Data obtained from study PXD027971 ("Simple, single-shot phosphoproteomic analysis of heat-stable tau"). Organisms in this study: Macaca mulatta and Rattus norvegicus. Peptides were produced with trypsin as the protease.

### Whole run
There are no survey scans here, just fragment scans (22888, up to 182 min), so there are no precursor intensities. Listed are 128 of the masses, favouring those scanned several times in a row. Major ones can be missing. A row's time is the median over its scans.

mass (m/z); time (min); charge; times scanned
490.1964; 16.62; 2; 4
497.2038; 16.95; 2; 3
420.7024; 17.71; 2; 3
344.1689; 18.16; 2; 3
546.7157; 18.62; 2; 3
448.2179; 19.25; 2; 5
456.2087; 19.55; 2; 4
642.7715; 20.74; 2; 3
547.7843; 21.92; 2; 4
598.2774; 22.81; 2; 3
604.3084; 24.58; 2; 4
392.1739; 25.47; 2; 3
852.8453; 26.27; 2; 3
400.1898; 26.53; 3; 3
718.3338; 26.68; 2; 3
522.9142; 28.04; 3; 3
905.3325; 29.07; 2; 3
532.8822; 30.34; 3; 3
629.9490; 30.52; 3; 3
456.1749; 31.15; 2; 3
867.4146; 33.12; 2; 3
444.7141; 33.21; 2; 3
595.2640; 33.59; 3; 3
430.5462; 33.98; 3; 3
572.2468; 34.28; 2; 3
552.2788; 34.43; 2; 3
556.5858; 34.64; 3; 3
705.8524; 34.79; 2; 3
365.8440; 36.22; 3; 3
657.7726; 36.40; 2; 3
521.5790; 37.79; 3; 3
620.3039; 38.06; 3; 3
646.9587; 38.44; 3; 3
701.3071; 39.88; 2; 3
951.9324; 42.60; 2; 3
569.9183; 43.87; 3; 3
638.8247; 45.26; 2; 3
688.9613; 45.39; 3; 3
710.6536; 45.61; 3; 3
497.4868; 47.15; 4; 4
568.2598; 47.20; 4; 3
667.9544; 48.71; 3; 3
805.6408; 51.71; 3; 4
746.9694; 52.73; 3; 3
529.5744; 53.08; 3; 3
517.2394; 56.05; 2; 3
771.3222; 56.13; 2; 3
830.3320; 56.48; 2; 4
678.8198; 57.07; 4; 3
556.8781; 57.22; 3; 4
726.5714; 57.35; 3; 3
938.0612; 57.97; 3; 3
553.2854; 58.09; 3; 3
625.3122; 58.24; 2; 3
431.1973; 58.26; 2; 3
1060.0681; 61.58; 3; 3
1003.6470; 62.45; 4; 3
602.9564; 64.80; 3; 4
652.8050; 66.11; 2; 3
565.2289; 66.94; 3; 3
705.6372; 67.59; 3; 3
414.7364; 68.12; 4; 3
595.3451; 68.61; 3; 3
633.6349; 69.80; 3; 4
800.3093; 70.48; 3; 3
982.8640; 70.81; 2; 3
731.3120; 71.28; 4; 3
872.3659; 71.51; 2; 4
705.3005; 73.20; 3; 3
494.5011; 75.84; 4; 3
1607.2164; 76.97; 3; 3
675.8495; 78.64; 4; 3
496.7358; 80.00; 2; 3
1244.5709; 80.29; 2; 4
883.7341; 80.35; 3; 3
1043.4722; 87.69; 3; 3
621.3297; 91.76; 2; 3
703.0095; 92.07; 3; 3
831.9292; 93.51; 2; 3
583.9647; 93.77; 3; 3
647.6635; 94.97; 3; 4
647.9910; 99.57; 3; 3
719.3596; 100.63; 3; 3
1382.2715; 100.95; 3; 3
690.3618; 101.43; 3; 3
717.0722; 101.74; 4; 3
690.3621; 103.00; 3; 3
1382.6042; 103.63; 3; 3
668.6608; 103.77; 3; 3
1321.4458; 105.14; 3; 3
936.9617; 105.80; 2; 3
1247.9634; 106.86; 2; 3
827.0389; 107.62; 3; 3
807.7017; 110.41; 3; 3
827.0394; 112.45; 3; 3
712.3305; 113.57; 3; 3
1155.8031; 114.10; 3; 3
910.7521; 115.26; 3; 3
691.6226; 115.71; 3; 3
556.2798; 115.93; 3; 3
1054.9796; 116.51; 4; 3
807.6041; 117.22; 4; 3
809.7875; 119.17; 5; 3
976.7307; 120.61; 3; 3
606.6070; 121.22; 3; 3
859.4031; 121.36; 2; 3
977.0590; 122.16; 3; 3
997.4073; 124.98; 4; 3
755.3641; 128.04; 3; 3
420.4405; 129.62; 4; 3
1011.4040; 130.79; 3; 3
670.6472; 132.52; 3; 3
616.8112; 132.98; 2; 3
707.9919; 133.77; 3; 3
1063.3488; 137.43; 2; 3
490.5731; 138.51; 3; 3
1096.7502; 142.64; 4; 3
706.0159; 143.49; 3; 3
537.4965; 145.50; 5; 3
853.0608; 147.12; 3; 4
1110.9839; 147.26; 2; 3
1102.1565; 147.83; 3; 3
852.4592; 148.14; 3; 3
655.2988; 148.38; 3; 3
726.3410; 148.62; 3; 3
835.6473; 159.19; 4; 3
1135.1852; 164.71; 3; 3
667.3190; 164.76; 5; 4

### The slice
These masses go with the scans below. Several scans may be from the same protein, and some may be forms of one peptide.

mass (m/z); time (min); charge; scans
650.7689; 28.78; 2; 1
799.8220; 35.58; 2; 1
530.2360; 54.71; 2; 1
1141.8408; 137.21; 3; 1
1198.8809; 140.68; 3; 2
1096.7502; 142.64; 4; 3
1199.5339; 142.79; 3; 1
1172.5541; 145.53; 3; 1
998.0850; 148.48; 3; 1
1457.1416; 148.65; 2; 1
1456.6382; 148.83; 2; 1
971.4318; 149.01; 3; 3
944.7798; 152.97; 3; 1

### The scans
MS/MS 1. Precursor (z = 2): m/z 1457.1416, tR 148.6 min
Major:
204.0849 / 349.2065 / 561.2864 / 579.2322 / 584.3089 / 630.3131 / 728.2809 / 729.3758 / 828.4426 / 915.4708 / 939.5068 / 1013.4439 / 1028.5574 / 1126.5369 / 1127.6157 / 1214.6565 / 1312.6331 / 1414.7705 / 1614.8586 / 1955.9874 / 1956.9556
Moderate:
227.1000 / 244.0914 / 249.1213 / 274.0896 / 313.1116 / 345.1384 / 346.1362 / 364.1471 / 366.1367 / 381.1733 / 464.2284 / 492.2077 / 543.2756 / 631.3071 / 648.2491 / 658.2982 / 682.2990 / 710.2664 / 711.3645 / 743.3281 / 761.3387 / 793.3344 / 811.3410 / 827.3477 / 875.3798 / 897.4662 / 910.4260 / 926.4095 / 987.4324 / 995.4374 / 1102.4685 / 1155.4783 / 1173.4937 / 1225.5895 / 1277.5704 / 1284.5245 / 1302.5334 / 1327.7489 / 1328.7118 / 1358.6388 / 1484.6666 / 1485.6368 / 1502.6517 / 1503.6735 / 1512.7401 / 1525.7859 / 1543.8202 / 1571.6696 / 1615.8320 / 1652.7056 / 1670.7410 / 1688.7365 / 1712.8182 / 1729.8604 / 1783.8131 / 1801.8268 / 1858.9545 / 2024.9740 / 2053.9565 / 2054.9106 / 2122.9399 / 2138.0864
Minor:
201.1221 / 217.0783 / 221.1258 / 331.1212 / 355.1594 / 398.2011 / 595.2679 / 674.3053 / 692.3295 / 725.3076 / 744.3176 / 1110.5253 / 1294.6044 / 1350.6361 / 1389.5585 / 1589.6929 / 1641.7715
Putative IDs:
#1 FTDQSLS[Phospho]PEDAESLSVLSVVS[Phospho]PDTTK isolated at M+1 | very strong, 98%
Peaks accounted for: SL internal = 201.1221; TD internal = 217.0783; a2 = 221.1258; PE internal = 227.1000; DQ internal = 244.0914; b2 = 249.1213; DQS-H2O internal = 313.1116; DQS internal = 331.1212; TDQ internal = 345.1384; b3-H2O = 346.1362; y3 = 349.2065; b3 = 364.1471; VVS[Phospho] internal = 366.1367; y4 = 464.2284; b4 = 492.2077; y5-H2O = 543.2756; y5 = 561.2864; b5 = 579.2322; y6-H3PO4 = 630.3131; b6-H2O = 674.3053; b6 = 692.3295; y6-H2O = 710.2664; y6 = 728.2809; y7-H3PO4 = 729.3758; b7-H3PO4 = 761.3387; y7 = 827.3477; y8-H3PO4 = 828.4426; y9-H3PO4 = 915.4708; y8 = 926.4095; b9-H3PO4 = 987.4324; y9-H2O = 995.4374; y9 = 1013.4439; y10-H3PO4 = 1028.5574; b10-H3PO4 = 1102.4685; y10 = 1126.5369; y11-H3PO4 = 1127.6157; b11-H3PO4 = 1173.4937; y12-H3PO4 = 1214.6565; y11 = 1225.5895; y12-H2O = 1294.6044; b12-H3PO4 = 1302.5334; y12 = 1312.6331; y13-H3PO4 = 1327.7489; b13-H3PO4 = 1389.5585; y14-H3PO4 = 1414.7705; b14-H3PO4 = 1502.6517; y14 = 1512.7401; y15-H3PO4 = 1543.8202; b15-H3PO4 = 1589.6929; y16-H3PO4 = 1614.8586; y15 = 1641.7715; b16-H3PO4 = 1688.7365; y16 = 1712.8182; y17-H3PO4 = 1729.8604; b17-H3PO4 = 1801.8268; y18-H3PO4 = 1858.9545; y19-H3PO4 = 1955.9874; y19 = 2053.9565; y20-H3PO4 = 2122.9399

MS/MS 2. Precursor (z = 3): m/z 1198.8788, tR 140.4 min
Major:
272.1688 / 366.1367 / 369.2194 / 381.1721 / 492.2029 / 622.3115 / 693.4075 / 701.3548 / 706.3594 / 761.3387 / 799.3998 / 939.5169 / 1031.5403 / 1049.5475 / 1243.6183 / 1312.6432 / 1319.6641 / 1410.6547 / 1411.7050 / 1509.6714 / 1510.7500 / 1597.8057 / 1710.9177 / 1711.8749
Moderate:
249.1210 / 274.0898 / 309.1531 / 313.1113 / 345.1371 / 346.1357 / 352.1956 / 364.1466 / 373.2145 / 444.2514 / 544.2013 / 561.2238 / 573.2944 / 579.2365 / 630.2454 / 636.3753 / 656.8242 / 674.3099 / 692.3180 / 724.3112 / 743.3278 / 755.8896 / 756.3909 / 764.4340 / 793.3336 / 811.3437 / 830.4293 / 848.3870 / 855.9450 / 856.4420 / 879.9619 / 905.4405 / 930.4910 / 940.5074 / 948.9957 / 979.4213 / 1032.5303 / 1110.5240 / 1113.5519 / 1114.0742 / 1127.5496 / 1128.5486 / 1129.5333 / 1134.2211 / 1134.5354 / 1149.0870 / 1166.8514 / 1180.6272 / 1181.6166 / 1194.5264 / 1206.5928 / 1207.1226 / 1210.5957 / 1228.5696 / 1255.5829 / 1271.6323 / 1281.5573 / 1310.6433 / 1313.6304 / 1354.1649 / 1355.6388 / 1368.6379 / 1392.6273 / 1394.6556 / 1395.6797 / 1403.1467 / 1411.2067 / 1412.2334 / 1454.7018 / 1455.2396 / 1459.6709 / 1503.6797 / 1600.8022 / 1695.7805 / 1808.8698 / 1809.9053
Putative IDs:
#1 FTDQSLS[Phospho]PEDAESLSVLSVVS[Phospho]PDTTKQEATPR | very strong, 99%
Peaks accounted for: b2 = 249.1210; y2 = 272.1688; TDQ internal = 345.1371; b3-H2O = 346.1357; b3 = 364.1466; VVS[Phospho] internal = 366.1367; y3 = 373.2145; y4 = 444.2514; b4 = 492.2029; b5-H2O = 561.2238; y5 = 573.2944; b5 = 579.2365; y11^2 = 622.3115; y12-H3PO4^2 = 656.8242; b6-H2O = 674.3099; b6 = 692.3180; y6 = 701.3548; y13-H3PO4^2 = 706.3594; y14-H3PO4^2 = 755.8896; y14-H3PO4^2 M+1 = 756.3909; b7-H3PO4 = 761.3387; y15-H3PO4^2 = 799.3998; y15^2 = 848.3870; y16-H3PO4^2 = 855.9450; y16-H3PO4^2 M+1 = 856.4420; y8 = 930.4910; y18-H3PO4^2 = 948.9957; y9 = 1031.5403; y10-H2O = 1128.5486; y10-NH3 = 1129.5333; y22-H3PO4^2 = 1149.0870; y23-H3PO4^2 = 1206.5928; y11 = 1243.6183; y23^2 = 1255.5829; y12-H3PO4 = 1312.6432; y25-H3PO4^2 = 1319.6641; y25^2 = 1368.6379; y26-H3PO4^2 = 1403.1467; y13-H3PO4 = 1411.7050; y13 = 1509.6714; y15-H3PO4 = 1597.8057; y15 = 1695.7805; y16 = 1808.8698

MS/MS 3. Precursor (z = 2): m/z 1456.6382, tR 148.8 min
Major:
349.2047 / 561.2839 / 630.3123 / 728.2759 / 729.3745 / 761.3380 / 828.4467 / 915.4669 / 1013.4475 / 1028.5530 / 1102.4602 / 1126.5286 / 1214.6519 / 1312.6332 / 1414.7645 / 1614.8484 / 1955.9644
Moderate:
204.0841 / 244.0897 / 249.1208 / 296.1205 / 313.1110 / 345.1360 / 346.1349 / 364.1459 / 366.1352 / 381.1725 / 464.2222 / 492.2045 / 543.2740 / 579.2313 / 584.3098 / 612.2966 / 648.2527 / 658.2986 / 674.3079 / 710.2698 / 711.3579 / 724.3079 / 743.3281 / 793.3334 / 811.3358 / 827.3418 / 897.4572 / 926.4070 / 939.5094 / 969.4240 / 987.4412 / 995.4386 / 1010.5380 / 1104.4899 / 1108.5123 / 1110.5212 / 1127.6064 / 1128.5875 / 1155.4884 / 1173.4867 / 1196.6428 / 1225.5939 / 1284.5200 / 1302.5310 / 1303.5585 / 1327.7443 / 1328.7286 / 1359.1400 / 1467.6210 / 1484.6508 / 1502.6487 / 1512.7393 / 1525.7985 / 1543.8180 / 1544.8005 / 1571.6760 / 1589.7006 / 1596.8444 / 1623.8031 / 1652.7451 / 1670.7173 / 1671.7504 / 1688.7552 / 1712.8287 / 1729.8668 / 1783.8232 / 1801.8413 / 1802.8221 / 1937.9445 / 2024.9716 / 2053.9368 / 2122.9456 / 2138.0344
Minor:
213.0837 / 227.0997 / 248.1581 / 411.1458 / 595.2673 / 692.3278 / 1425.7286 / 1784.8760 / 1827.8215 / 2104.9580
Against scan 2, this peptide measures about 682.35 Da lighter. Shared peaks include scan 2's b2, b3, b4, b5 and b6. Shifted by that mass: scan 2's y15 to 1013.4475 (y9 here), y16 to 1126.5286 (y10 here).
Putative IDs:
#1 FTDQSLS[Phospho]PEDAESLSVLSVVS[Phospho]PDTTK | very strong, 98%
Peaks accounted for: PD internal = 213.0837; PE internal = 227.0997; DQ internal = 244.0897; y2 = 248.1581; b2 = 249.1208; TDQ internal = 345.1360; b3-H2O = 346.1349; y3 = 349.2047; b3 = 364.1459; b4 = 492.2045; y5-H2O = 543.2740; y5 = 561.2839; b5 = 579.2313; y6-H3PO4 = 630.3123; b6-H2O = 674.3079; b6 = 692.3278; y6-H2O = 710.2698; y6 = 728.2759; y7-H3PO4 = 729.3745; b7-H3PO4 = 761.3380; y7 = 827.3418; y8-H3PO4 = 828.4467; y9-H3PO4 = 915.4669; y8 = 926.4070; b9-H3PO4 = 987.4412; y9-H2O = 995.4386; y9 = 1013.4475; y10-H3PO4 = 1028.5530; b10-H3PO4 = 1102.4602; y10-H2O = 1108.5123; y10 = 1126.5286; y11-H3PO4 = 1127.6064; b11-H3PO4 = 1173.4867; y12-H3PO4 = 1214.6519; y11 = 1225.5939; b12-H3PO4 = 1302.5310; y12 = 1312.6332; y13-H3PO4 = 1327.7443; y14-H3PO4 = 1414.7645; y13 = 1425.7286; b14-H3PO4 = 1502.6487; y14 = 1512.7393; y15-H3PO4 = 1543.8180; b15-H3PO4 = 1589.7006; y16-H3PO4 = 1614.8484; b16-H3PO4 = 1688.7552; y16 = 1712.8287; y17-H3PO4 = 1729.8668; b17-H3PO4 = 1801.8413; y17 = 1827.8215; y19-H3PO4 = 1955.9644; y19 = 2053.9368; y20-H3PO4 = 2122.9456

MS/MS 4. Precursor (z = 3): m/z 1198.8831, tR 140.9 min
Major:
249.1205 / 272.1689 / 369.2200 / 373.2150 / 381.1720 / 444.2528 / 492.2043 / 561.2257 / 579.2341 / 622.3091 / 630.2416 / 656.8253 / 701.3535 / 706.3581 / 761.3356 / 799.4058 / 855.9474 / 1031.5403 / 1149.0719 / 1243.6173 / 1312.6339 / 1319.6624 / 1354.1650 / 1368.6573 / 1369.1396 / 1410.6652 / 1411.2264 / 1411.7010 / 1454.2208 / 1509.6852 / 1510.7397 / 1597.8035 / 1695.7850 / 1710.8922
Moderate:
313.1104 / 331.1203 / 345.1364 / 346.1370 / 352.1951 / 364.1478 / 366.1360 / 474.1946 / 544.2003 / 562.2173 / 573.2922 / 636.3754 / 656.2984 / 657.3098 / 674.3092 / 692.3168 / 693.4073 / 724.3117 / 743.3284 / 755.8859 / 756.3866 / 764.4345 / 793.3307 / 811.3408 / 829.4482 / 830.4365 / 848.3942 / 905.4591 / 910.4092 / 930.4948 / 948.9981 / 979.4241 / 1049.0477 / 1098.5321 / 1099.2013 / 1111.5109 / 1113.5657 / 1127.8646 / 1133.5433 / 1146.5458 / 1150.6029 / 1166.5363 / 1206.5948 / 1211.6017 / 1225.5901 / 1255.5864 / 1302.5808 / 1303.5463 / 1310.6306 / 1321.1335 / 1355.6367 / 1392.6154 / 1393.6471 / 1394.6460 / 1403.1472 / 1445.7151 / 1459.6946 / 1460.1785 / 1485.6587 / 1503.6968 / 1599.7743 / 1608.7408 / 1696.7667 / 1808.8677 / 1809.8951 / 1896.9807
The same precursor as scan 2. Shared peaks include scan 2's y11, y11^2, y13, y15, y15^2, y16, y23^2 and y25^2.
Putative IDs:
#1 FTDQSLS[Phospho]PEDAESLSVLSVVS[Phospho]PDTTKQEATPR | strong, 90%
Peaks accounted for: b2 = 249.1205; y2 = 272.1689; DQS-H2O internal = 313.1104; DQS internal = 331.1203; TDQ internal = 345.1364; b3-H2O = 346.1370; b3 = 364.1478; y3 = 373.2150; y4 = 444.2528; b4-H2O = 474.1946; b4 = 492.2043; b5-H2O = 561.2257; b5-NH3 = 562.2173; y5 = 573.2922; b5 = 579.2341; y11^2 = 622.3091; y12-H3PO4^2 = 656.8253; b6-H2O = 674.3092; b6 = 692.3168; y6 = 701.3535; y13-H3PO4^2 = 706.3581; y14-H3PO4^2 = 755.8859; y14-H3PO4^2 M+1 = 756.3866; b7-H3PO4 = 761.3356; y15-H3PO4^2 = 799.4058; y7 = 829.4482; y15^2 = 848.3942; y16-H3PO4^2 = 855.9474; y8 = 930.4948; y18-H3PO4^2 = 948.9981; y9 = 1031.5403; y20-H3PO4^2 = 1049.0477; y21-H3PO4^2 = 1113.5657; y23-H3PO4^2 = 1206.5948; y11-H2O = 1225.5901; y11 = 1243.6173; y23^2 = 1255.5864; y12-H3PO4 = 1312.6339; y25-H3PO4^2 = 1319.6624; y25^2 = 1368.6573; y12-H2O = 1392.6154; y26-H3PO4^2 = 1403.1472; y13-H3PO4 = 1411.7010; y27-H3PO4^2 = 1459.6946; y13 = 1509.6852; y15-H3PO4 = 1597.8035; y14 = 1608.7408; y15 = 1695.7850; y16-H3PO4 = 1710.8922; y16 = 1808.8677; y18-H3PO4 = 1896.9807

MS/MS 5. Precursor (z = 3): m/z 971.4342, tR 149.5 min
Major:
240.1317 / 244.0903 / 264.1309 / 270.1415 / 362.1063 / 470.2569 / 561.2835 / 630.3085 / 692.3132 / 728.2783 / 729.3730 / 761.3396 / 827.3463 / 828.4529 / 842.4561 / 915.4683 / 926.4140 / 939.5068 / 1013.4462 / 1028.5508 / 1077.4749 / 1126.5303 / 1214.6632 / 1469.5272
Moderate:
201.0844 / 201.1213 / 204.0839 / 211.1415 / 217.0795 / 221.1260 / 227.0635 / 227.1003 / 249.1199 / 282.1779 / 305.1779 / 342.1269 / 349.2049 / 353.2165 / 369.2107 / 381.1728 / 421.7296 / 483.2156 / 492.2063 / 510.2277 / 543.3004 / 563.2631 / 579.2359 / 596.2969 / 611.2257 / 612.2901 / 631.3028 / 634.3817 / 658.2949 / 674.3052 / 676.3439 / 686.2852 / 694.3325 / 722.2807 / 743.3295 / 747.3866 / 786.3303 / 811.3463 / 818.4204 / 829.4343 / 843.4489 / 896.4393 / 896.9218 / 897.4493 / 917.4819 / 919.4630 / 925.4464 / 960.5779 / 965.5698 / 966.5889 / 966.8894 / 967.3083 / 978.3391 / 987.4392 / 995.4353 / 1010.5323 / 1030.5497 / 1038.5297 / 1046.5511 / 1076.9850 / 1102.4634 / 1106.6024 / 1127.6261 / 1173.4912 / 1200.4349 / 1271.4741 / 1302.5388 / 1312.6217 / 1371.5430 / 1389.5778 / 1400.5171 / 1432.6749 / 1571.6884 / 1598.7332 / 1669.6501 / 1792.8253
The same neutral mass as scan 3, at another charge. Shared peaks include scan 3's y3, y5, y6, y7, y8, y9, y10 and y12.
Putative IDs:
#1 FTDQSLS[Phospho]PEDAESLSVLSVVS[Phospho]PDTTK | very strong, 98%
Peaks accounted for: AE internal = 201.0844; SL internal = 201.1213; TD internal = 217.0795; a2 = 221.1260; PE internal = 227.1003; DQ internal = 244.0903; b2 = 249.1199; PED internal = 342.1269; y3 = 349.2049; b4 = 492.2063; y5 = 561.2835; b5 = 579.2359; y6-H3PO4 = 630.3085; b6-H2O = 674.3052; b6 = 692.3132; y6 = 728.2783; y7-H3PO4 = 729.3730; b7-H3PO4 = 761.3396; y7 = 827.3463; y9-H3PO4 = 915.4683; y8 = 926.4140; b9-H3PO4 = 987.4392; y9-H2O = 995.4353; y9 = 1013.4462; y10-H3PO4 = 1028.5508; b10-H3PO4 = 1102.4634; y10 = 1126.5303; y11-H3PO4 = 1127.6261; b11-H3PO4 = 1173.4912; b10 = 1200.4349; b11 = 1271.4741; b12-H3PO4 = 1302.5388; y12 = 1312.6217; b13-H3PO4 = 1389.5778; b12 = 1400.5171; b13-H2O = 1469.5272; b15-H2O = 1669.6501

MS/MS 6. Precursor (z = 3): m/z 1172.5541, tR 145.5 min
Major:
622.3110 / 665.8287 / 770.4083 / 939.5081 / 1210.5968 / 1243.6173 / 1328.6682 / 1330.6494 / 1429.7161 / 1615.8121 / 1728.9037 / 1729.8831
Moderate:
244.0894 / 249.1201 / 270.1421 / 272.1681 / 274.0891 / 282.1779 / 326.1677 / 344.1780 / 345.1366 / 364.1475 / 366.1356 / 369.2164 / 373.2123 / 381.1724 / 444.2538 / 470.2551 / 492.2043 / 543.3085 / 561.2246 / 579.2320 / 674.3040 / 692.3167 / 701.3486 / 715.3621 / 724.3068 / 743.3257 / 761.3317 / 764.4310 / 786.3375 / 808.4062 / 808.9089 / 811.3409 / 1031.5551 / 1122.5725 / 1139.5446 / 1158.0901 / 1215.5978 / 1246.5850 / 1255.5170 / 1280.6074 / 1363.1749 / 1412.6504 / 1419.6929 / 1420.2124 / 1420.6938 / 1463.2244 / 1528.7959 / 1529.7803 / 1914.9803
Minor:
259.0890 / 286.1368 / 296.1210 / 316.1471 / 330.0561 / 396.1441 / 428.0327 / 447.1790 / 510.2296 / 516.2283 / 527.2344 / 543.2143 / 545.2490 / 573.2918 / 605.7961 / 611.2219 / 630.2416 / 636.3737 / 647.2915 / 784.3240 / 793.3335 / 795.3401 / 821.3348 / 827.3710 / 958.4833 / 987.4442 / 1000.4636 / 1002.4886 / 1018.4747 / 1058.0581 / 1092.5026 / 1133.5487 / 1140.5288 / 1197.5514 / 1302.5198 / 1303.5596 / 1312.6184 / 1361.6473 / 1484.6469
Putative IDs:
#1 FTDQSLS[Phospho]PEDAESLSVLSVVSPDTTKQEATPR isolated at M+1 | very strong, 99%
Peaks accounted for: DQ internal = 244.0894; b2 = 249.1201; ATP internal = 270.1421; y2 = 272.1681; TDQ internal = 345.1366; b3 = 364.1475; y3 = 373.2123; y4 = 444.2538; b4 = 492.2043; b5-H2O = 561.2246; y5 = 573.2918; b5 = 579.2320; y11^2 = 622.3110; y12^2 = 665.8287; b6-H2O = 674.3040; b6 = 692.3167; y6 = 701.3486; y13^2 = 715.3621; b7-H3PO4 = 761.3317; y15^2 = 808.4062; y15^2 M+1 = 808.9089; b9-H3PO4 = 987.4442; y9 = 1031.5551; y20^2 = 1058.0581; y21^2 = 1122.5725; parent-H3PO4^3 = 1139.5446; y22^2 = 1158.0901; y23^2 = 1215.5978; y11 = 1243.6173; b12-H3PO4 = 1302.5198; y12-H2O = 1312.6184; y25^2 = 1328.6682; y12 = 1330.6494; y26-H3PO4^2 = 1363.1749; y27-H3PO4^2 = 1419.6929; y13 = 1429.7161; y28-H3PO4^2 = 1463.2244; y14 = 1528.7959; y15 = 1615.8121; y16 = 1728.9037; y18 = 1914.9803

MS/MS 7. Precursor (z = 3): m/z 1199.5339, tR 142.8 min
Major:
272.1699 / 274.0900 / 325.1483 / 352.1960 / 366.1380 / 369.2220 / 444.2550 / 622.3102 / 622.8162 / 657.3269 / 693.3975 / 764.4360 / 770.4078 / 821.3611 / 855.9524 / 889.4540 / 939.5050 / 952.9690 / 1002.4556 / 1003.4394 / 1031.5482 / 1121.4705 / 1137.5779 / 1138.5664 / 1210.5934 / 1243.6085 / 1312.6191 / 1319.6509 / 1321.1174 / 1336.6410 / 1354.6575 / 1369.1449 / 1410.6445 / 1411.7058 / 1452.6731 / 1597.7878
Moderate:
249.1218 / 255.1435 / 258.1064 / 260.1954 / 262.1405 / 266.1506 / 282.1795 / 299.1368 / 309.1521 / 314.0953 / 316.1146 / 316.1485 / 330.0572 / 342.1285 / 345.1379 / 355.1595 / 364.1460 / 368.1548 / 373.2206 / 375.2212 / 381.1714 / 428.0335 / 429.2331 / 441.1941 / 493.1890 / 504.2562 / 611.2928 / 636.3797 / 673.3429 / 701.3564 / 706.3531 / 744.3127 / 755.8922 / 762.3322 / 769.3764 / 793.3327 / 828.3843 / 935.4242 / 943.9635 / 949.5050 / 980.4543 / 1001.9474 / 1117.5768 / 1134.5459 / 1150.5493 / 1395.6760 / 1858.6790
Putative IDs:
#1 FTDQ[Deamidated]S[Phospho]LSPEDAESLSVLSVVS[Phospho]PDTTKQEATPR isolated at M+1 | moderate, 65%
#2 FTDQSLS[Phospho]PEDAESLSVLSVVS[Phospho]PDTTKQEATPR isolated at M+2 | very weak, 15%
#3 FTDQS[Phospho]LSPEDAESLSVLSVVS[Phospho]PDTTKQEATPR isolated at M+2 | very weak, 5%
Fragments explained for the leading candidate: b2 = 249.1218; y2-NH3 = 255.1435; y2 = 272.1699; EDA internal = 316.1146; PED internal = 342.1285; b3 = 364.1460; VVS[Phospho] internal = 366.1380; y3 = 373.2206; y4 = 444.2550; b4 = 493.1890; y11^2 = 622.3102; y11^2 M+1 = 622.8162; y6 = 701.3564; y13-H3PO4^2 = 706.3531; y14-H3PO4^2 = 755.8922; b7-H3PO4 = 762.3322; y16-H3PO4^2 = 855.9524; y9 = 1031.5482; y11 = 1243.6085; y12-H3PO4 = 1312.6191; y25-H3PO4^2 = 1319.6509; y12 = 1410.6445; y13-H3PO4 = 1411.7058; y15-H3PO4 = 1597.7878

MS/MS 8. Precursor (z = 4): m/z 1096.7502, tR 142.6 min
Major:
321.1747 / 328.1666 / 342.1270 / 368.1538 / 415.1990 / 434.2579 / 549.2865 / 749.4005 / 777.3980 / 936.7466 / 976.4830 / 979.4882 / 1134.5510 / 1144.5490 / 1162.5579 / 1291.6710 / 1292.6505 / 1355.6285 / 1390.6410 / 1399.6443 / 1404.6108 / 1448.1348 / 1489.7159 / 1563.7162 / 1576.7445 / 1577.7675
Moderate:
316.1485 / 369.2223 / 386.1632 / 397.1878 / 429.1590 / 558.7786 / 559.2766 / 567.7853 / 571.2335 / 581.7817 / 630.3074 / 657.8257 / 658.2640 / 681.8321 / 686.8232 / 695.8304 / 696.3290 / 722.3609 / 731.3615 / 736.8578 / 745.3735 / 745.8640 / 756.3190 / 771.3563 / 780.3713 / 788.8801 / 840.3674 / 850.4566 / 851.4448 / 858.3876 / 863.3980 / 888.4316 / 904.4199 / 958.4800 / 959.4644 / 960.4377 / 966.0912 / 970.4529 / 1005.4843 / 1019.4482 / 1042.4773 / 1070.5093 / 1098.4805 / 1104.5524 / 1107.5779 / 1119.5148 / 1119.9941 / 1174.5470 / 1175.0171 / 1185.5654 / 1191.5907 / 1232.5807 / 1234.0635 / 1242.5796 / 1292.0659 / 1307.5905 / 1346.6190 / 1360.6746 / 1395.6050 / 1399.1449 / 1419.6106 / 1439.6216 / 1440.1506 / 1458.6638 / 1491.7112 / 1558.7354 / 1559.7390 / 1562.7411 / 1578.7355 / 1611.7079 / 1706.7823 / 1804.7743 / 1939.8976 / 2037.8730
Putative IDs:
#1 EQQPHKDLWPMVSPEDTQSLSFSEES[Phospho]PSKETSLDISSK | strong, 85%
#2 EQQPHKDLWPMVSPEDTQSLSFS[Phospho]EESPSKETSLDISSK | very weak, 5%
#3 EQQPHKDLWPMVSPEDTQSLS[Phospho]FSEESPSKETSLDISSK | very weak, 5%
Too few site-determining ions to place the modification firmly.
Fragments explained for the leading candidate: SLD internal = 316.1485; y3 = 321.1747; PMV internal = 328.1666; PED internal = 342.1270; b3-H2O = 368.1538; b3 = 386.1632; DLW internal = 415.1990; SPED internal = 429.1590; y4 = 434.2579; y5 = 549.2865; PEDTQ internal = 571.2335; b9^2 = 581.7817; b10^2 = 630.3074; PEDTQS internal = 658.2640; b11-H2O^2 = 686.8232; b11^2 = 695.8304; b11^2 M+1 = 696.3290; b12-NH3^2 = 736.8578; b12^2 = 745.3735; y7 = 749.4005; PHKDLW internal = 777.3980; b13-NH3^2 = 780.3713; b13^2 = 788.8801; y8 = 850.4566; b7 = 863.3980; y25^3 = 936.7466; b8-H2O = 958.4800; b8-NH3 = 959.4644; y18-H3PO4^2 = 970.4529; b8 = 976.4830; y9 = 979.4882; y18^2 = 1019.4482; y28^3 = 1042.4773; y20-H3PO4^2 = 1070.5093; y10 = 1107.5779; y20^2 = 1119.5148; y21-H3PO4^2 = 1134.5510; b9-H2O = 1144.5490; b9 = 1162.5579; y31^3 = 1174.5470; y21-NH3^2 = 1175.0171; y22^2 = 1234.0635; b10-NH3 = 1242.5796; y12 = 1291.6710; y25-H3PO4^2 = 1355.6285; y13-H3PO4 = 1360.6746; b11 = 1390.6410; y25-H2O^2 = 1395.6050; b24^2 = 1399.1449; b24^2 M+1 = 1399.6443; y25^2 = 1404.6108; y26-NH3^2 = 1439.6216; y26^2 = 1448.1348; y13 = 1458.6638; b12 = 1489.7159; b13-H2O = 1558.7354; b13-NH3 = 1559.7390; y29-H3PO4^2 = 1562.7411; b13 = 1576.7445; y29^2 = 1611.7079; y18-H3PO4 = 1939.8976; y18 = 2037.8730

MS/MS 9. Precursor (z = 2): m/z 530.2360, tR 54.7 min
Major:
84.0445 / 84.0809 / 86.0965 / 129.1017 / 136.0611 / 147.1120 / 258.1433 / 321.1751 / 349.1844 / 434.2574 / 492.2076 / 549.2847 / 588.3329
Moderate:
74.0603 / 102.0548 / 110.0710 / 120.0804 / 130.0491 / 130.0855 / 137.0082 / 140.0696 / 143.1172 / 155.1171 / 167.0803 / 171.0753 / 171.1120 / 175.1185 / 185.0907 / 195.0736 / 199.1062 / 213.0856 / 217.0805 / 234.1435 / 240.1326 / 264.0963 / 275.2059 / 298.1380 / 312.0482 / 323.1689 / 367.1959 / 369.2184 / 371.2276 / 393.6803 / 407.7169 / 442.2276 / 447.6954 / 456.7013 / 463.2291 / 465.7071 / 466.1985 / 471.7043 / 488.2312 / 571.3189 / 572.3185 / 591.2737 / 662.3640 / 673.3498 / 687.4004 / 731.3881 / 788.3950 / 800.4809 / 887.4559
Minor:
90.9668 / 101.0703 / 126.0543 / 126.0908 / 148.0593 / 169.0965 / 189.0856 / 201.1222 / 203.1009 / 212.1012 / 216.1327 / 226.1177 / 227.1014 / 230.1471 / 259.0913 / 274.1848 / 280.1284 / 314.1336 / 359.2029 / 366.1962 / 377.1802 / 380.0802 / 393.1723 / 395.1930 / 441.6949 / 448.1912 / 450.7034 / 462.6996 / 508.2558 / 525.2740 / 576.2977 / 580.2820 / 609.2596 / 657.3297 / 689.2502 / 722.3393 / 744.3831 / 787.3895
Against scan 8, this peptide measures about 3324.51 Da lighter. The peaks in common include scan 8's y3, y4 and y5.
Putative IDs:
#1 ETS[Phospho]LDISSK | strong, 95%
#2 ET[Phospho]SLDISSK | very weak, 5%
Too few site-determining ions to place the modification firmly.
Fragments explained for the leading candidate: T immonium = 74.0603; E-H2O immonium = 84.0445; K-NH3 immonium = 84.0809; L/I immonium = 86.0965; a1 = 102.0548; y1-H2O = 129.1017; y1-NH3 = 130.0855; y1 = 147.1120; a2 = 203.1009; b2-H2O = 213.0856; y2-H2O = 216.1327; y2 = 234.1435; y3 = 321.1751; y7-H3PO4^2 = 366.1962; b3-H2O = 380.0802; y4 = 434.2574; y8-H2O^2 = 456.7013; y8^2 = 465.7071; y5 = 549.2847; y6 = 662.3640; y7-H3PO4 = 731.3881

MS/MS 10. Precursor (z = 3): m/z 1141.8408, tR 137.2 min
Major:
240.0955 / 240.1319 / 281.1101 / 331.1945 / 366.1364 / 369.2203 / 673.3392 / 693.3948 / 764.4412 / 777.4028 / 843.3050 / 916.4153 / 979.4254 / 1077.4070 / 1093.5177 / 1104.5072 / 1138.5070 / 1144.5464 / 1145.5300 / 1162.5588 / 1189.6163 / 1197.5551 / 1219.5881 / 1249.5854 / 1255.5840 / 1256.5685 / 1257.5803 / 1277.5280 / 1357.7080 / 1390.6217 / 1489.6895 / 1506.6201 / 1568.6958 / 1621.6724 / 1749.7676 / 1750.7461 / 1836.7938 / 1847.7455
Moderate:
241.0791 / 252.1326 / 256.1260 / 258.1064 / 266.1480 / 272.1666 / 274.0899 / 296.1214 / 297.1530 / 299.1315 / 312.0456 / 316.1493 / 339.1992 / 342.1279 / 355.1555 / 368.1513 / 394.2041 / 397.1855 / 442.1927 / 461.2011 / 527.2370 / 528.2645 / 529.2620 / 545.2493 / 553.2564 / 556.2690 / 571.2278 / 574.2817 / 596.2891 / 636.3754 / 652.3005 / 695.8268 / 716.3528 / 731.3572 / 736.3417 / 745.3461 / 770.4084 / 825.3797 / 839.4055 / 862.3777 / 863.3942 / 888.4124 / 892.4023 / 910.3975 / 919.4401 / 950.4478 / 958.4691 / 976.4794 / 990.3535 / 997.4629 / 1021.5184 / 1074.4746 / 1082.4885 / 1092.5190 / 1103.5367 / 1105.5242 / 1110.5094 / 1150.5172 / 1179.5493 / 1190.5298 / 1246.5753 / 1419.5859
Relative to scan 8, this peptide measures about 960.47 Da lighter. Recurring here: that scan's b7, b8, b9 and b11^2. Moved by the same mass: that scan's y12 to 331.1945 (y3 here), y18 to 1077.4070 (y9 here).
Putative IDs:
#1 EQQPHKDLWPMVSPEDTQSLSFSEES[Phospho]PSK | strong, 90%
Peaks accounted for: b2-H2O = 240.0955; b2-NH3 = 241.0791; b2 = 258.1064; y3 = 331.1945; PED internal = 342.1279; b3-H2O = 368.1513; y5-H3PO4 = 529.2620; PEDTQ internal = 571.2278; b11^2 = 695.8268; PHKDLW internal = 777.4028; y7 = 843.3050; b7 = 863.3942; y8-H3PO4 = 892.4023; b8-H2O = 958.4691; b8 = 976.4794; y9-H3PO4 = 979.4254; y9 = 1077.4070; y20-H3PO4^2 = 1082.4885; y10-H3PO4 = 1092.5190; b9-H2O = 1144.5464; b9-NH3 = 1145.5300; b9 = 1162.5588; y11-H3PO4 = 1179.5493; y11 = 1277.5280; b24-NH3^2 = 1390.6217; y13 = 1506.6201; y16-H3PO4 = 1749.7676; y17-H3PO4 = 1836.7938; y16 = 1847.7455

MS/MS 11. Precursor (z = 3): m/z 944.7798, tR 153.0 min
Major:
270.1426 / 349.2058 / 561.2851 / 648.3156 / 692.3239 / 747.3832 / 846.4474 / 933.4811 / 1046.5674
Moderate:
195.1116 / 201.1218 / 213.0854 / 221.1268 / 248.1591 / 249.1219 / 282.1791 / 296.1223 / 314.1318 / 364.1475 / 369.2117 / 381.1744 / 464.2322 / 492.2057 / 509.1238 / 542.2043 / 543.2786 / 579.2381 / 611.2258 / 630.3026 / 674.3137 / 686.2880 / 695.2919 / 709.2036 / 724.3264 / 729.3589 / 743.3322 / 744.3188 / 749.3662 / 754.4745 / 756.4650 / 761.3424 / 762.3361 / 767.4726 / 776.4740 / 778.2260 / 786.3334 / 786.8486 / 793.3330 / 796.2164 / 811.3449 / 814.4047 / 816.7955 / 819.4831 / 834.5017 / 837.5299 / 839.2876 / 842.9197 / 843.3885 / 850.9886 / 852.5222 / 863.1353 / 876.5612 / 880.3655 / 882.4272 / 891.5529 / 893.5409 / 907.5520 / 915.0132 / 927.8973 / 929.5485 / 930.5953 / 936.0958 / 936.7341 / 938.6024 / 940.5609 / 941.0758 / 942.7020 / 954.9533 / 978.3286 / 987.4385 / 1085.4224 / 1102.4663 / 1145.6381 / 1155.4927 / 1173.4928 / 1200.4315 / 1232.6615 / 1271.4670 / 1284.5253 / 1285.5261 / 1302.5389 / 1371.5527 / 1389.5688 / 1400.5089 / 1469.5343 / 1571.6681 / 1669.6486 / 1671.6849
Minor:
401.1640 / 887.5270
Compared with scan 3, the neutral mass is about 79.94 Da lighter. The peaks in common include that scan's b2, b3, b4, b5, b6, y2, y3 and y5. Moved by the same mass: that scan's y7 to 747.3832, y8 to 846.4474, y10 to 1046.5674, y11 to 1145.6381, y12 to 1232.6615.
Putative IDs:
#1 FTDQSLS[Phospho]PEDAESLSVLSVVSPDTTK | strong, 90%
Peaks accounted for: SL internal = 201.1218; PD internal = 213.0854; a2 = 221.1268; y2 = 248.1591; b2 = 249.1219; PDT-H2O internal = 296.1223; PDT internal = 314.1318; y3 = 349.2058; b3 = 364.1475; SPDT internal = 401.1640; y4 = 464.2322; b4 = 492.2057; S[Phospho]PED internal = 509.1238; PEDAE internal = 542.2043; y5-H2O = 543.2786; y5 = 561.2851; b5 = 579.2381; y6-H2O = 630.3026; y6 = 648.3156; b6-H2O = 674.3137; b6 = 692.3239; y7 = 747.3832; b7-H3PO4 = 761.3424; y8 = 846.4474; y9 = 933.4811; b9-H3PO4 = 987.4385; y10 = 1046.5674; b9 = 1085.4224; b10-H3PO4 = 1102.4663; y11 = 1145.6381; b11-H3PO4 = 1173.4928; b10 = 1200.4315; y12 = 1232.6615; b11 = 1271.4670; b12-H3PO4 = 1302.5389; b13-H3PO4 = 1389.5688; b12 = 1400.5089; b13-H2O = 1469.5343; b15-H2O = 1669.6486

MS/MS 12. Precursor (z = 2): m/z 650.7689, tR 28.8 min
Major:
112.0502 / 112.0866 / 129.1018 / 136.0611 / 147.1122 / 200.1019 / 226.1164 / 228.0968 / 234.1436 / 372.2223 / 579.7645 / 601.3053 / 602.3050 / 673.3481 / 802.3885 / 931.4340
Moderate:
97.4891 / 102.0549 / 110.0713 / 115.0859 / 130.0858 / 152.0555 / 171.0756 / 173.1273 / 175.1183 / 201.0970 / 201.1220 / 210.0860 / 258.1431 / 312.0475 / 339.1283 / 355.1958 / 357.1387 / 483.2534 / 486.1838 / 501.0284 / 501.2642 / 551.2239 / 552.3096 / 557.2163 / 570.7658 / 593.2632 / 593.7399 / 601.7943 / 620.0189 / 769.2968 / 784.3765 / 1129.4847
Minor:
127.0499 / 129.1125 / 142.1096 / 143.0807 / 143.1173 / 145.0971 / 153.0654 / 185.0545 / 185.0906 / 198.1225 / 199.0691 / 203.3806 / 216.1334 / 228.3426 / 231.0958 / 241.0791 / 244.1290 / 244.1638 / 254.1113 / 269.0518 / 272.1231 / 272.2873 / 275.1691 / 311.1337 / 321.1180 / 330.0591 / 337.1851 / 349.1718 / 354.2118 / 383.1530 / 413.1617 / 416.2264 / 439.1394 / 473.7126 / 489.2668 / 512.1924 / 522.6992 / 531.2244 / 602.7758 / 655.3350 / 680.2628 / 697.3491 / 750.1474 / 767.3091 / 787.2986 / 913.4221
Putative IDs:
#1 TS[Phospho]TEEATEPQK | strong, 90%
#2 T[Phospho]STEEATEPQK | very weak, 5%
Too few site-determining ions to place the modification firmly.
Fragments explained for the leading candidate: E immonium = 102.0549; y1-H2O = 129.1018; y1-NH3 = 130.0858; y1 = 147.1122; b2-H3PO4 = 171.0756; y2-NH3 = 258.1431; b2 = 269.0518; b3-H3PO4 = 272.1231; y2 = 275.1691; y3-H2O = 354.2118; y3-NH3 = 355.1958; y3 = 372.2223; y4-H2O = 483.2534; y4 = 501.2642; y5 = 602.3050; y6-H2O = 655.3350; y6 = 673.3481; y7-H2O = 784.3765; y7 = 802.3885; y8-H2O = 913.4221; y8 = 931.4340

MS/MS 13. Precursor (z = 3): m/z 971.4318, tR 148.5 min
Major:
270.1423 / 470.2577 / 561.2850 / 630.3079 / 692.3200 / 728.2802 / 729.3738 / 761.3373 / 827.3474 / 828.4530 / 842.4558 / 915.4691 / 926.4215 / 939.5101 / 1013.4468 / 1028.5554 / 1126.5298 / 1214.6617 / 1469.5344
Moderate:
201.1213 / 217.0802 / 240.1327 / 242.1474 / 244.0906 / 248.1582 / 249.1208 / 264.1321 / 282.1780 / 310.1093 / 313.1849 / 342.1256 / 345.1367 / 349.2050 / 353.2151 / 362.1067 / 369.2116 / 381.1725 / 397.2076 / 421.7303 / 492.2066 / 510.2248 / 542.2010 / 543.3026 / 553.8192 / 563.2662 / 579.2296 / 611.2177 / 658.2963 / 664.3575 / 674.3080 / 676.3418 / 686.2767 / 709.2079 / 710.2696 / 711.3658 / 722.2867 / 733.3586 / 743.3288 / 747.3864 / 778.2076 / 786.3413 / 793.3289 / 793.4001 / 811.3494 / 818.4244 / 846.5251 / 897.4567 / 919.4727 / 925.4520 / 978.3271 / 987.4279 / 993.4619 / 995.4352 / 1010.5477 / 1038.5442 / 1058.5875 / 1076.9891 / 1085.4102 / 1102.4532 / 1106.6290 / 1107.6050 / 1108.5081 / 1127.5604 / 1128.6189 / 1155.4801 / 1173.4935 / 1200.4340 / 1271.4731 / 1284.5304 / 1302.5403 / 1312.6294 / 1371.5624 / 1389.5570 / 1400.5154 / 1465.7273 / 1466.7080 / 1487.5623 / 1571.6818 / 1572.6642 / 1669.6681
Same precursor as scan 5. Shared peaks include that scan's y3, y5, y6, y7, y8, y9, y10 and y12.
Putative IDs:
#1 FTDQSLS[Phospho]PEDAESLSVLSVVS[Phospho]PDTTK | very strong, 98%
Peaks accounted for: SL internal = 201.1213; TD internal = 217.0802; DQ internal = 244.0906; y2 = 248.1582; b2 = 249.1208; PED internal = 342.1256; TDQ internal = 345.1367; y3 = 349.2050; b4 = 492.2066; PEDAE internal = 542.2010; y5 = 561.2850; y6-H3PO4 = 630.3079; b6-H2O = 674.3080; b6 = 692.3200; y6-H2O = 710.2696; y6 = 728.2802; y7-H3PO4 = 729.3738; b7-H3PO4 = 761.3373; y7 = 827.3474; y9-H3PO4 = 915.4691; y8 = 926.4215; b9-H3PO4 = 987.4279; y9-H2O = 995.4352; y9 = 1013.4468; y10-H3PO4 = 1028.5554; b9 = 1085.4102; b10-H3PO4 = 1102.4532; y10 = 1126.5298; b11-H3PO4 = 1173.4935; b10 = 1200.4340; y12-H3PO4 = 1214.6617; b11 = 1271.4731; b12-H3PO4 = 1302.5403; y12 = 1312.6294; b13-H3PO4 = 1389.5570; b12 = 1400.5154; b13-H2O = 1469.5344

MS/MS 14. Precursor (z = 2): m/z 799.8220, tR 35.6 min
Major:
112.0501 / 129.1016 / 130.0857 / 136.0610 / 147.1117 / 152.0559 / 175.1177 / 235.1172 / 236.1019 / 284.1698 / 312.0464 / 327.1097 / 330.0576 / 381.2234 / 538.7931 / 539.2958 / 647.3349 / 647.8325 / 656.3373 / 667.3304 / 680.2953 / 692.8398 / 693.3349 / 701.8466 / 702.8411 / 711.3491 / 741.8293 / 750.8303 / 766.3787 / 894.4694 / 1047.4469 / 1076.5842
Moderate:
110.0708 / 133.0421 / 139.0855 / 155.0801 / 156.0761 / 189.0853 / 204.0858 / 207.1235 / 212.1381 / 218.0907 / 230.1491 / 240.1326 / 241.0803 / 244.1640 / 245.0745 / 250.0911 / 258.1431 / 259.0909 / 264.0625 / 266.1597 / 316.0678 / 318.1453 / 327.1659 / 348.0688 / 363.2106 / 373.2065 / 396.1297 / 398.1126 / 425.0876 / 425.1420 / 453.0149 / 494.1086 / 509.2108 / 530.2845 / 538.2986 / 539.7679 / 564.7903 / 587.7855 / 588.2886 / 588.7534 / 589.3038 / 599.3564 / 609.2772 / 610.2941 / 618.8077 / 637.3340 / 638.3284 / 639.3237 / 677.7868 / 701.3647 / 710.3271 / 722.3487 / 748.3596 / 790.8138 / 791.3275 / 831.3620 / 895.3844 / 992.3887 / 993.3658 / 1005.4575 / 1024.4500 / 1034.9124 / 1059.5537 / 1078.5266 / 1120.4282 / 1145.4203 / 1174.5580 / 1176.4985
Putative IDs:
#1 S[Phospho]PC[Carbamidomethyl]S[Phospho]LKEQQPHK | very strong, 99%
Peaks accounted for: H immonium = 110.0708; y1-H2O = 129.1016; y1-NH3 = 130.0857; C(cam) immonium = 133.0421; y1 = 147.1117; y2-H2O = 266.1597; y2 = 284.1698; b3-H3PO4 = 327.1097; y3-H2O = 363.2106; y3 = 381.2234; b3 = 425.0876; b4-H3PO4 = 494.1086; y9-H3PO4^2 = 538.7931; y9-H3PO4^2 M+1 = 539.2958; y9^2 = 587.7855; y9^2 M+1 = 588.2886; y10-H3PO4^2 = 618.8077; y5 = 637.3340; y11-H3PO4^2 = 667.3304; b11-H3PO4^2 = 677.7868; y6-H2O = 748.3596; parent-H3PO4^2 = 750.8303; y6 = 766.3787; parent-H2O^2 = 790.8138; y7 = 894.4694; b8-H3PO4 = 992.3887; y9-H3PO4 = 1076.5842; b9-H3PO4 = 1120.4282; y9 = 1174.5580

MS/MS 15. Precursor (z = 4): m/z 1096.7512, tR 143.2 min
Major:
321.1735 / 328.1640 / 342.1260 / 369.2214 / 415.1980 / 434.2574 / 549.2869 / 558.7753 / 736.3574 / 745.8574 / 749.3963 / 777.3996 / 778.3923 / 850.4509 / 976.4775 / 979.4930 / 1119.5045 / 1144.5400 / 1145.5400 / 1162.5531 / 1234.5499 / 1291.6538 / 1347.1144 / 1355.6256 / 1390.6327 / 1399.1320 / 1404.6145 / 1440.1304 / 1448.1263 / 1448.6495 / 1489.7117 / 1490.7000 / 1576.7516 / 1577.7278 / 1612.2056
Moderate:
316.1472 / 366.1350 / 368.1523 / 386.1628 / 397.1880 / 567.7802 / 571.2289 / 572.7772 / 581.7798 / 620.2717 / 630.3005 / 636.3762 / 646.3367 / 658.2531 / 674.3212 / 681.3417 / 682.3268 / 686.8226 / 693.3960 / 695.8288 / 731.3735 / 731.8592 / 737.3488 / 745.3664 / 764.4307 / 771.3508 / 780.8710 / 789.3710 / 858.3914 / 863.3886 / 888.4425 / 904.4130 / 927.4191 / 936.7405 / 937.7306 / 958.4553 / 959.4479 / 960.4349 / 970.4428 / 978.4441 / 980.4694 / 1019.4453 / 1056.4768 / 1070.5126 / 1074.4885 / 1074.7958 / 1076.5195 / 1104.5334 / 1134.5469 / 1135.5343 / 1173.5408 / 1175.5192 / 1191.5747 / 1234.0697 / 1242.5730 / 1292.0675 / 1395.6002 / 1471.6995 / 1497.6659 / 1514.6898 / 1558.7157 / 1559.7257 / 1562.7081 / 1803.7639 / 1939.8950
Same precursor as scan 8. Recurring here: scan 8's y9, y12, y18^2, y20^2, y22^2, y25^2, y25^3 and y26^2.
Putative IDs:
#1 EQQPHKDLWPMVSPEDTQSLSFSEES[Phospho]PSKETSLDISSK | moderate, 75%
#2 EQQPHKDLWPMVSPEDTQSLSFS[Phospho]EESPSKETSLDISSK | very weak, 20%
#3 EQQPHKDLWPMVSPEDTQSLS[Phospho]FSEESPSKETSLDISSK | very weak, 5%
Too few site-determining ions to place the modification firmly.
Fragments explained for the leading candidate: SLD internal = 316.1472; y3 = 321.1735; PMV internal = 328.1640; PED internal = 342.1260; b3-H2O = 368.1523; b3 = 386.1628; DLW internal = 415.1980; y4 = 434.2574; y5 = 549.2869; PEDTQ internal = 571.2289; b9-H2O^2 = 572.7772; b9^2 = 581.7798; b5 = 620.2717; b10^2 = 630.3005; y12^2 = 646.3367; b11-H2O^2 = 686.8226; b11^2 = 695.8288; y7-H2O = 731.3735; b12-H2O^2 = 736.3574; b12^2 = 745.3664; y7 = 749.3963; PHKDLW internal = 777.3996; y21^3 = 789.3710; y8 = 850.4509; b7 = 863.3886; y24^3 = 904.4130; y25^3 = 936.7405; b8-H2O = 958.4553; b16^2 = 959.4479; y18-H3PO4^2 = 970.4428; b8 = 976.4775; y9 = 979.4930; y18^2 = 1019.4453; y20-H3PO4^2 = 1070.5126; y29^3 = 1074.7958; y20^2 = 1119.5045; y21-H3PO4^2 = 1134.5469; b9-H2O = 1144.5400; b9-NH3 = 1145.5400; b9 = 1162.5531; y22^2 = 1234.0697; b10-NH3 = 1242.5730; y12 = 1291.6538; y25-H3PO4^2 = 1355.6256; b11 = 1390.6327; y25-H2O^2 = 1395.6002; b24^2 = 1399.1320; y25^2 = 1404.6145; y26^2 = 1448.1263; y27-H3PO4^2 = 1448.6495; b12-H2O = 1471.6995; b12 = 1489.7117; y27^2 = 1497.6659; b13-H2O = 1558.7157; b13-NH3 = 1559.7257; y29-H3PO4^2 = 1562.7081; b13 = 1576.7516; y16 = 1803.7639; y18-H3PO4 = 1939.8950

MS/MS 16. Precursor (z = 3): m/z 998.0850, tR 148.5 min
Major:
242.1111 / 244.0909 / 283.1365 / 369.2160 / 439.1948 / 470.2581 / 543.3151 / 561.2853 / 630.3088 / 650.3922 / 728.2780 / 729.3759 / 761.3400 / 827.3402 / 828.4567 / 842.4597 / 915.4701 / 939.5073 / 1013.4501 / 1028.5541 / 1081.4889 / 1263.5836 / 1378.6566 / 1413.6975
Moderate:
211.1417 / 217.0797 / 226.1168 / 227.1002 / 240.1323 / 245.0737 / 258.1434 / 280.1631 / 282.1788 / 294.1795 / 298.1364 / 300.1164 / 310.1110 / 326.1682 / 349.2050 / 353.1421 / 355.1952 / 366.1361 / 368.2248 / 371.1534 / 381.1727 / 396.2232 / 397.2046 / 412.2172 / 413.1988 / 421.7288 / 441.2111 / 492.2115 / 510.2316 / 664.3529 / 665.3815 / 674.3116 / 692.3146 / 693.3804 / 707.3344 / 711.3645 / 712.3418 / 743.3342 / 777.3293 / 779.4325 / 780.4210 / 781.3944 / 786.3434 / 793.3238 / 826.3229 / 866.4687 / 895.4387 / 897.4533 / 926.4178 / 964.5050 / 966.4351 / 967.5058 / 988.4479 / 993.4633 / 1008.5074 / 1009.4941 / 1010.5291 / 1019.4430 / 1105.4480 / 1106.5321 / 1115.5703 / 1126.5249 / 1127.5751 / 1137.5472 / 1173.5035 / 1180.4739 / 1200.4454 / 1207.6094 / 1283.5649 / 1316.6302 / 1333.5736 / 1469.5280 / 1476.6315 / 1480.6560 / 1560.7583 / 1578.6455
Putative IDs:
#1 FTDQSLS[Phospho]PEDAESLS[Phospho]VLSVVS[Phospho]PDTTK | weak, 45%
#2 FTDQSLS[Phospho]PEDAES[Phospho]LSVLSVVS[Phospho]PDTTK | weak, 40%
Too few site-determining ions to place the modification firmly.
Fragments explained for the leading candidate: y3 = 349.2050; b4 = 492.2115; y5 = 561.2853; y6-H3PO4 = 630.3088; b6-H2O = 674.3116; b6 = 692.3146; y6 = 728.2780; y7-H3PO4 = 729.3759; b7-H3PO4 = 761.3400; y7 = 827.3402; y8-H3PO4 = 828.4567; y9-H3PO4 = 915.4701; y8 = 926.4178; y9 = 1013.4501; y10-H3PO4 = 1028.5541; y10 = 1126.5249; b11-H3PO4 = 1173.5035; b10 = 1200.4454; y11-H2O = 1207.6094; b13-H2O = 1469.5280

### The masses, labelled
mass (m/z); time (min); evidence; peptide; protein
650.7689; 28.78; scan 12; TS[Phospho]TEEATEPQK (site uncertain); Map1a
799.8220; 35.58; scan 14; S[Phospho]PC[Carbamidomethyl]S[Phospho]LKEQQPHK; Map1a
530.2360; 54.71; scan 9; ETS[Phospho]LDISSK (site uncertain); Map1a
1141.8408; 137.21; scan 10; EQQPHKDLWPMVSPEDTQSLSFSEES[Phospho]PSK; Map1a
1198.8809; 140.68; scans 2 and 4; FTDQSLS[Phospho]PEDAESLSVLSVVS[Phospho]PDTTKQEATPR; Map1a
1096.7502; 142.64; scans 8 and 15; EQQPHKDLWPMVSPEDTQSLSFSEES[Phospho]PSKETSLDISSK (site uncertain); Map1a
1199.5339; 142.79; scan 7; FTDQ[Deamidated]S[Phospho]LSPEDAESLSVLSVVS[Phospho]PDTTKQEATPR isolated at M+1 (modification uncertain); Map1a
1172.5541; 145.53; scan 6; FTDQSLS[Phospho]PEDAESLSVLSVVSPDTTKQEATPR isolated at M+1; Map1a
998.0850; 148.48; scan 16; FTDQSLS[Phospho]PEDAESLS[Phospho]VLSVVS[Phospho]PDTTK (only a guess); Map1a, if the peptide is right
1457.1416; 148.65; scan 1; FTDQSLS[Phospho]PEDAESLSVLSVVS[Phospho]PDTTK isolated at M+1; Map1a
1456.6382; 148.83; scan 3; FTDQSLS[Phospho]PEDAESLSVLSVVS[Phospho]PDTTK; Map1a
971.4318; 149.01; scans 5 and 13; FTDQSLS[Phospho]PEDAESLSVLSVVS[Phospho]PDTTK; Map1a
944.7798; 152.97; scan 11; FTDQSLS[Phospho]PEDAESLSVLSVVSPDTTK; Map1a

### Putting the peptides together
- Scans 1, 2, 3, 4, 5, 6, 7, 8, 9, 10, 11, 12, 13, 14 and 15: 7 peptides of Microtubule-associated protein 1A (Map1a, P34926, Rattus norvegicus). These scans cover residues 1112-1122 and 1128-1203 of its 2774 residues. Scan 16 may belong here too.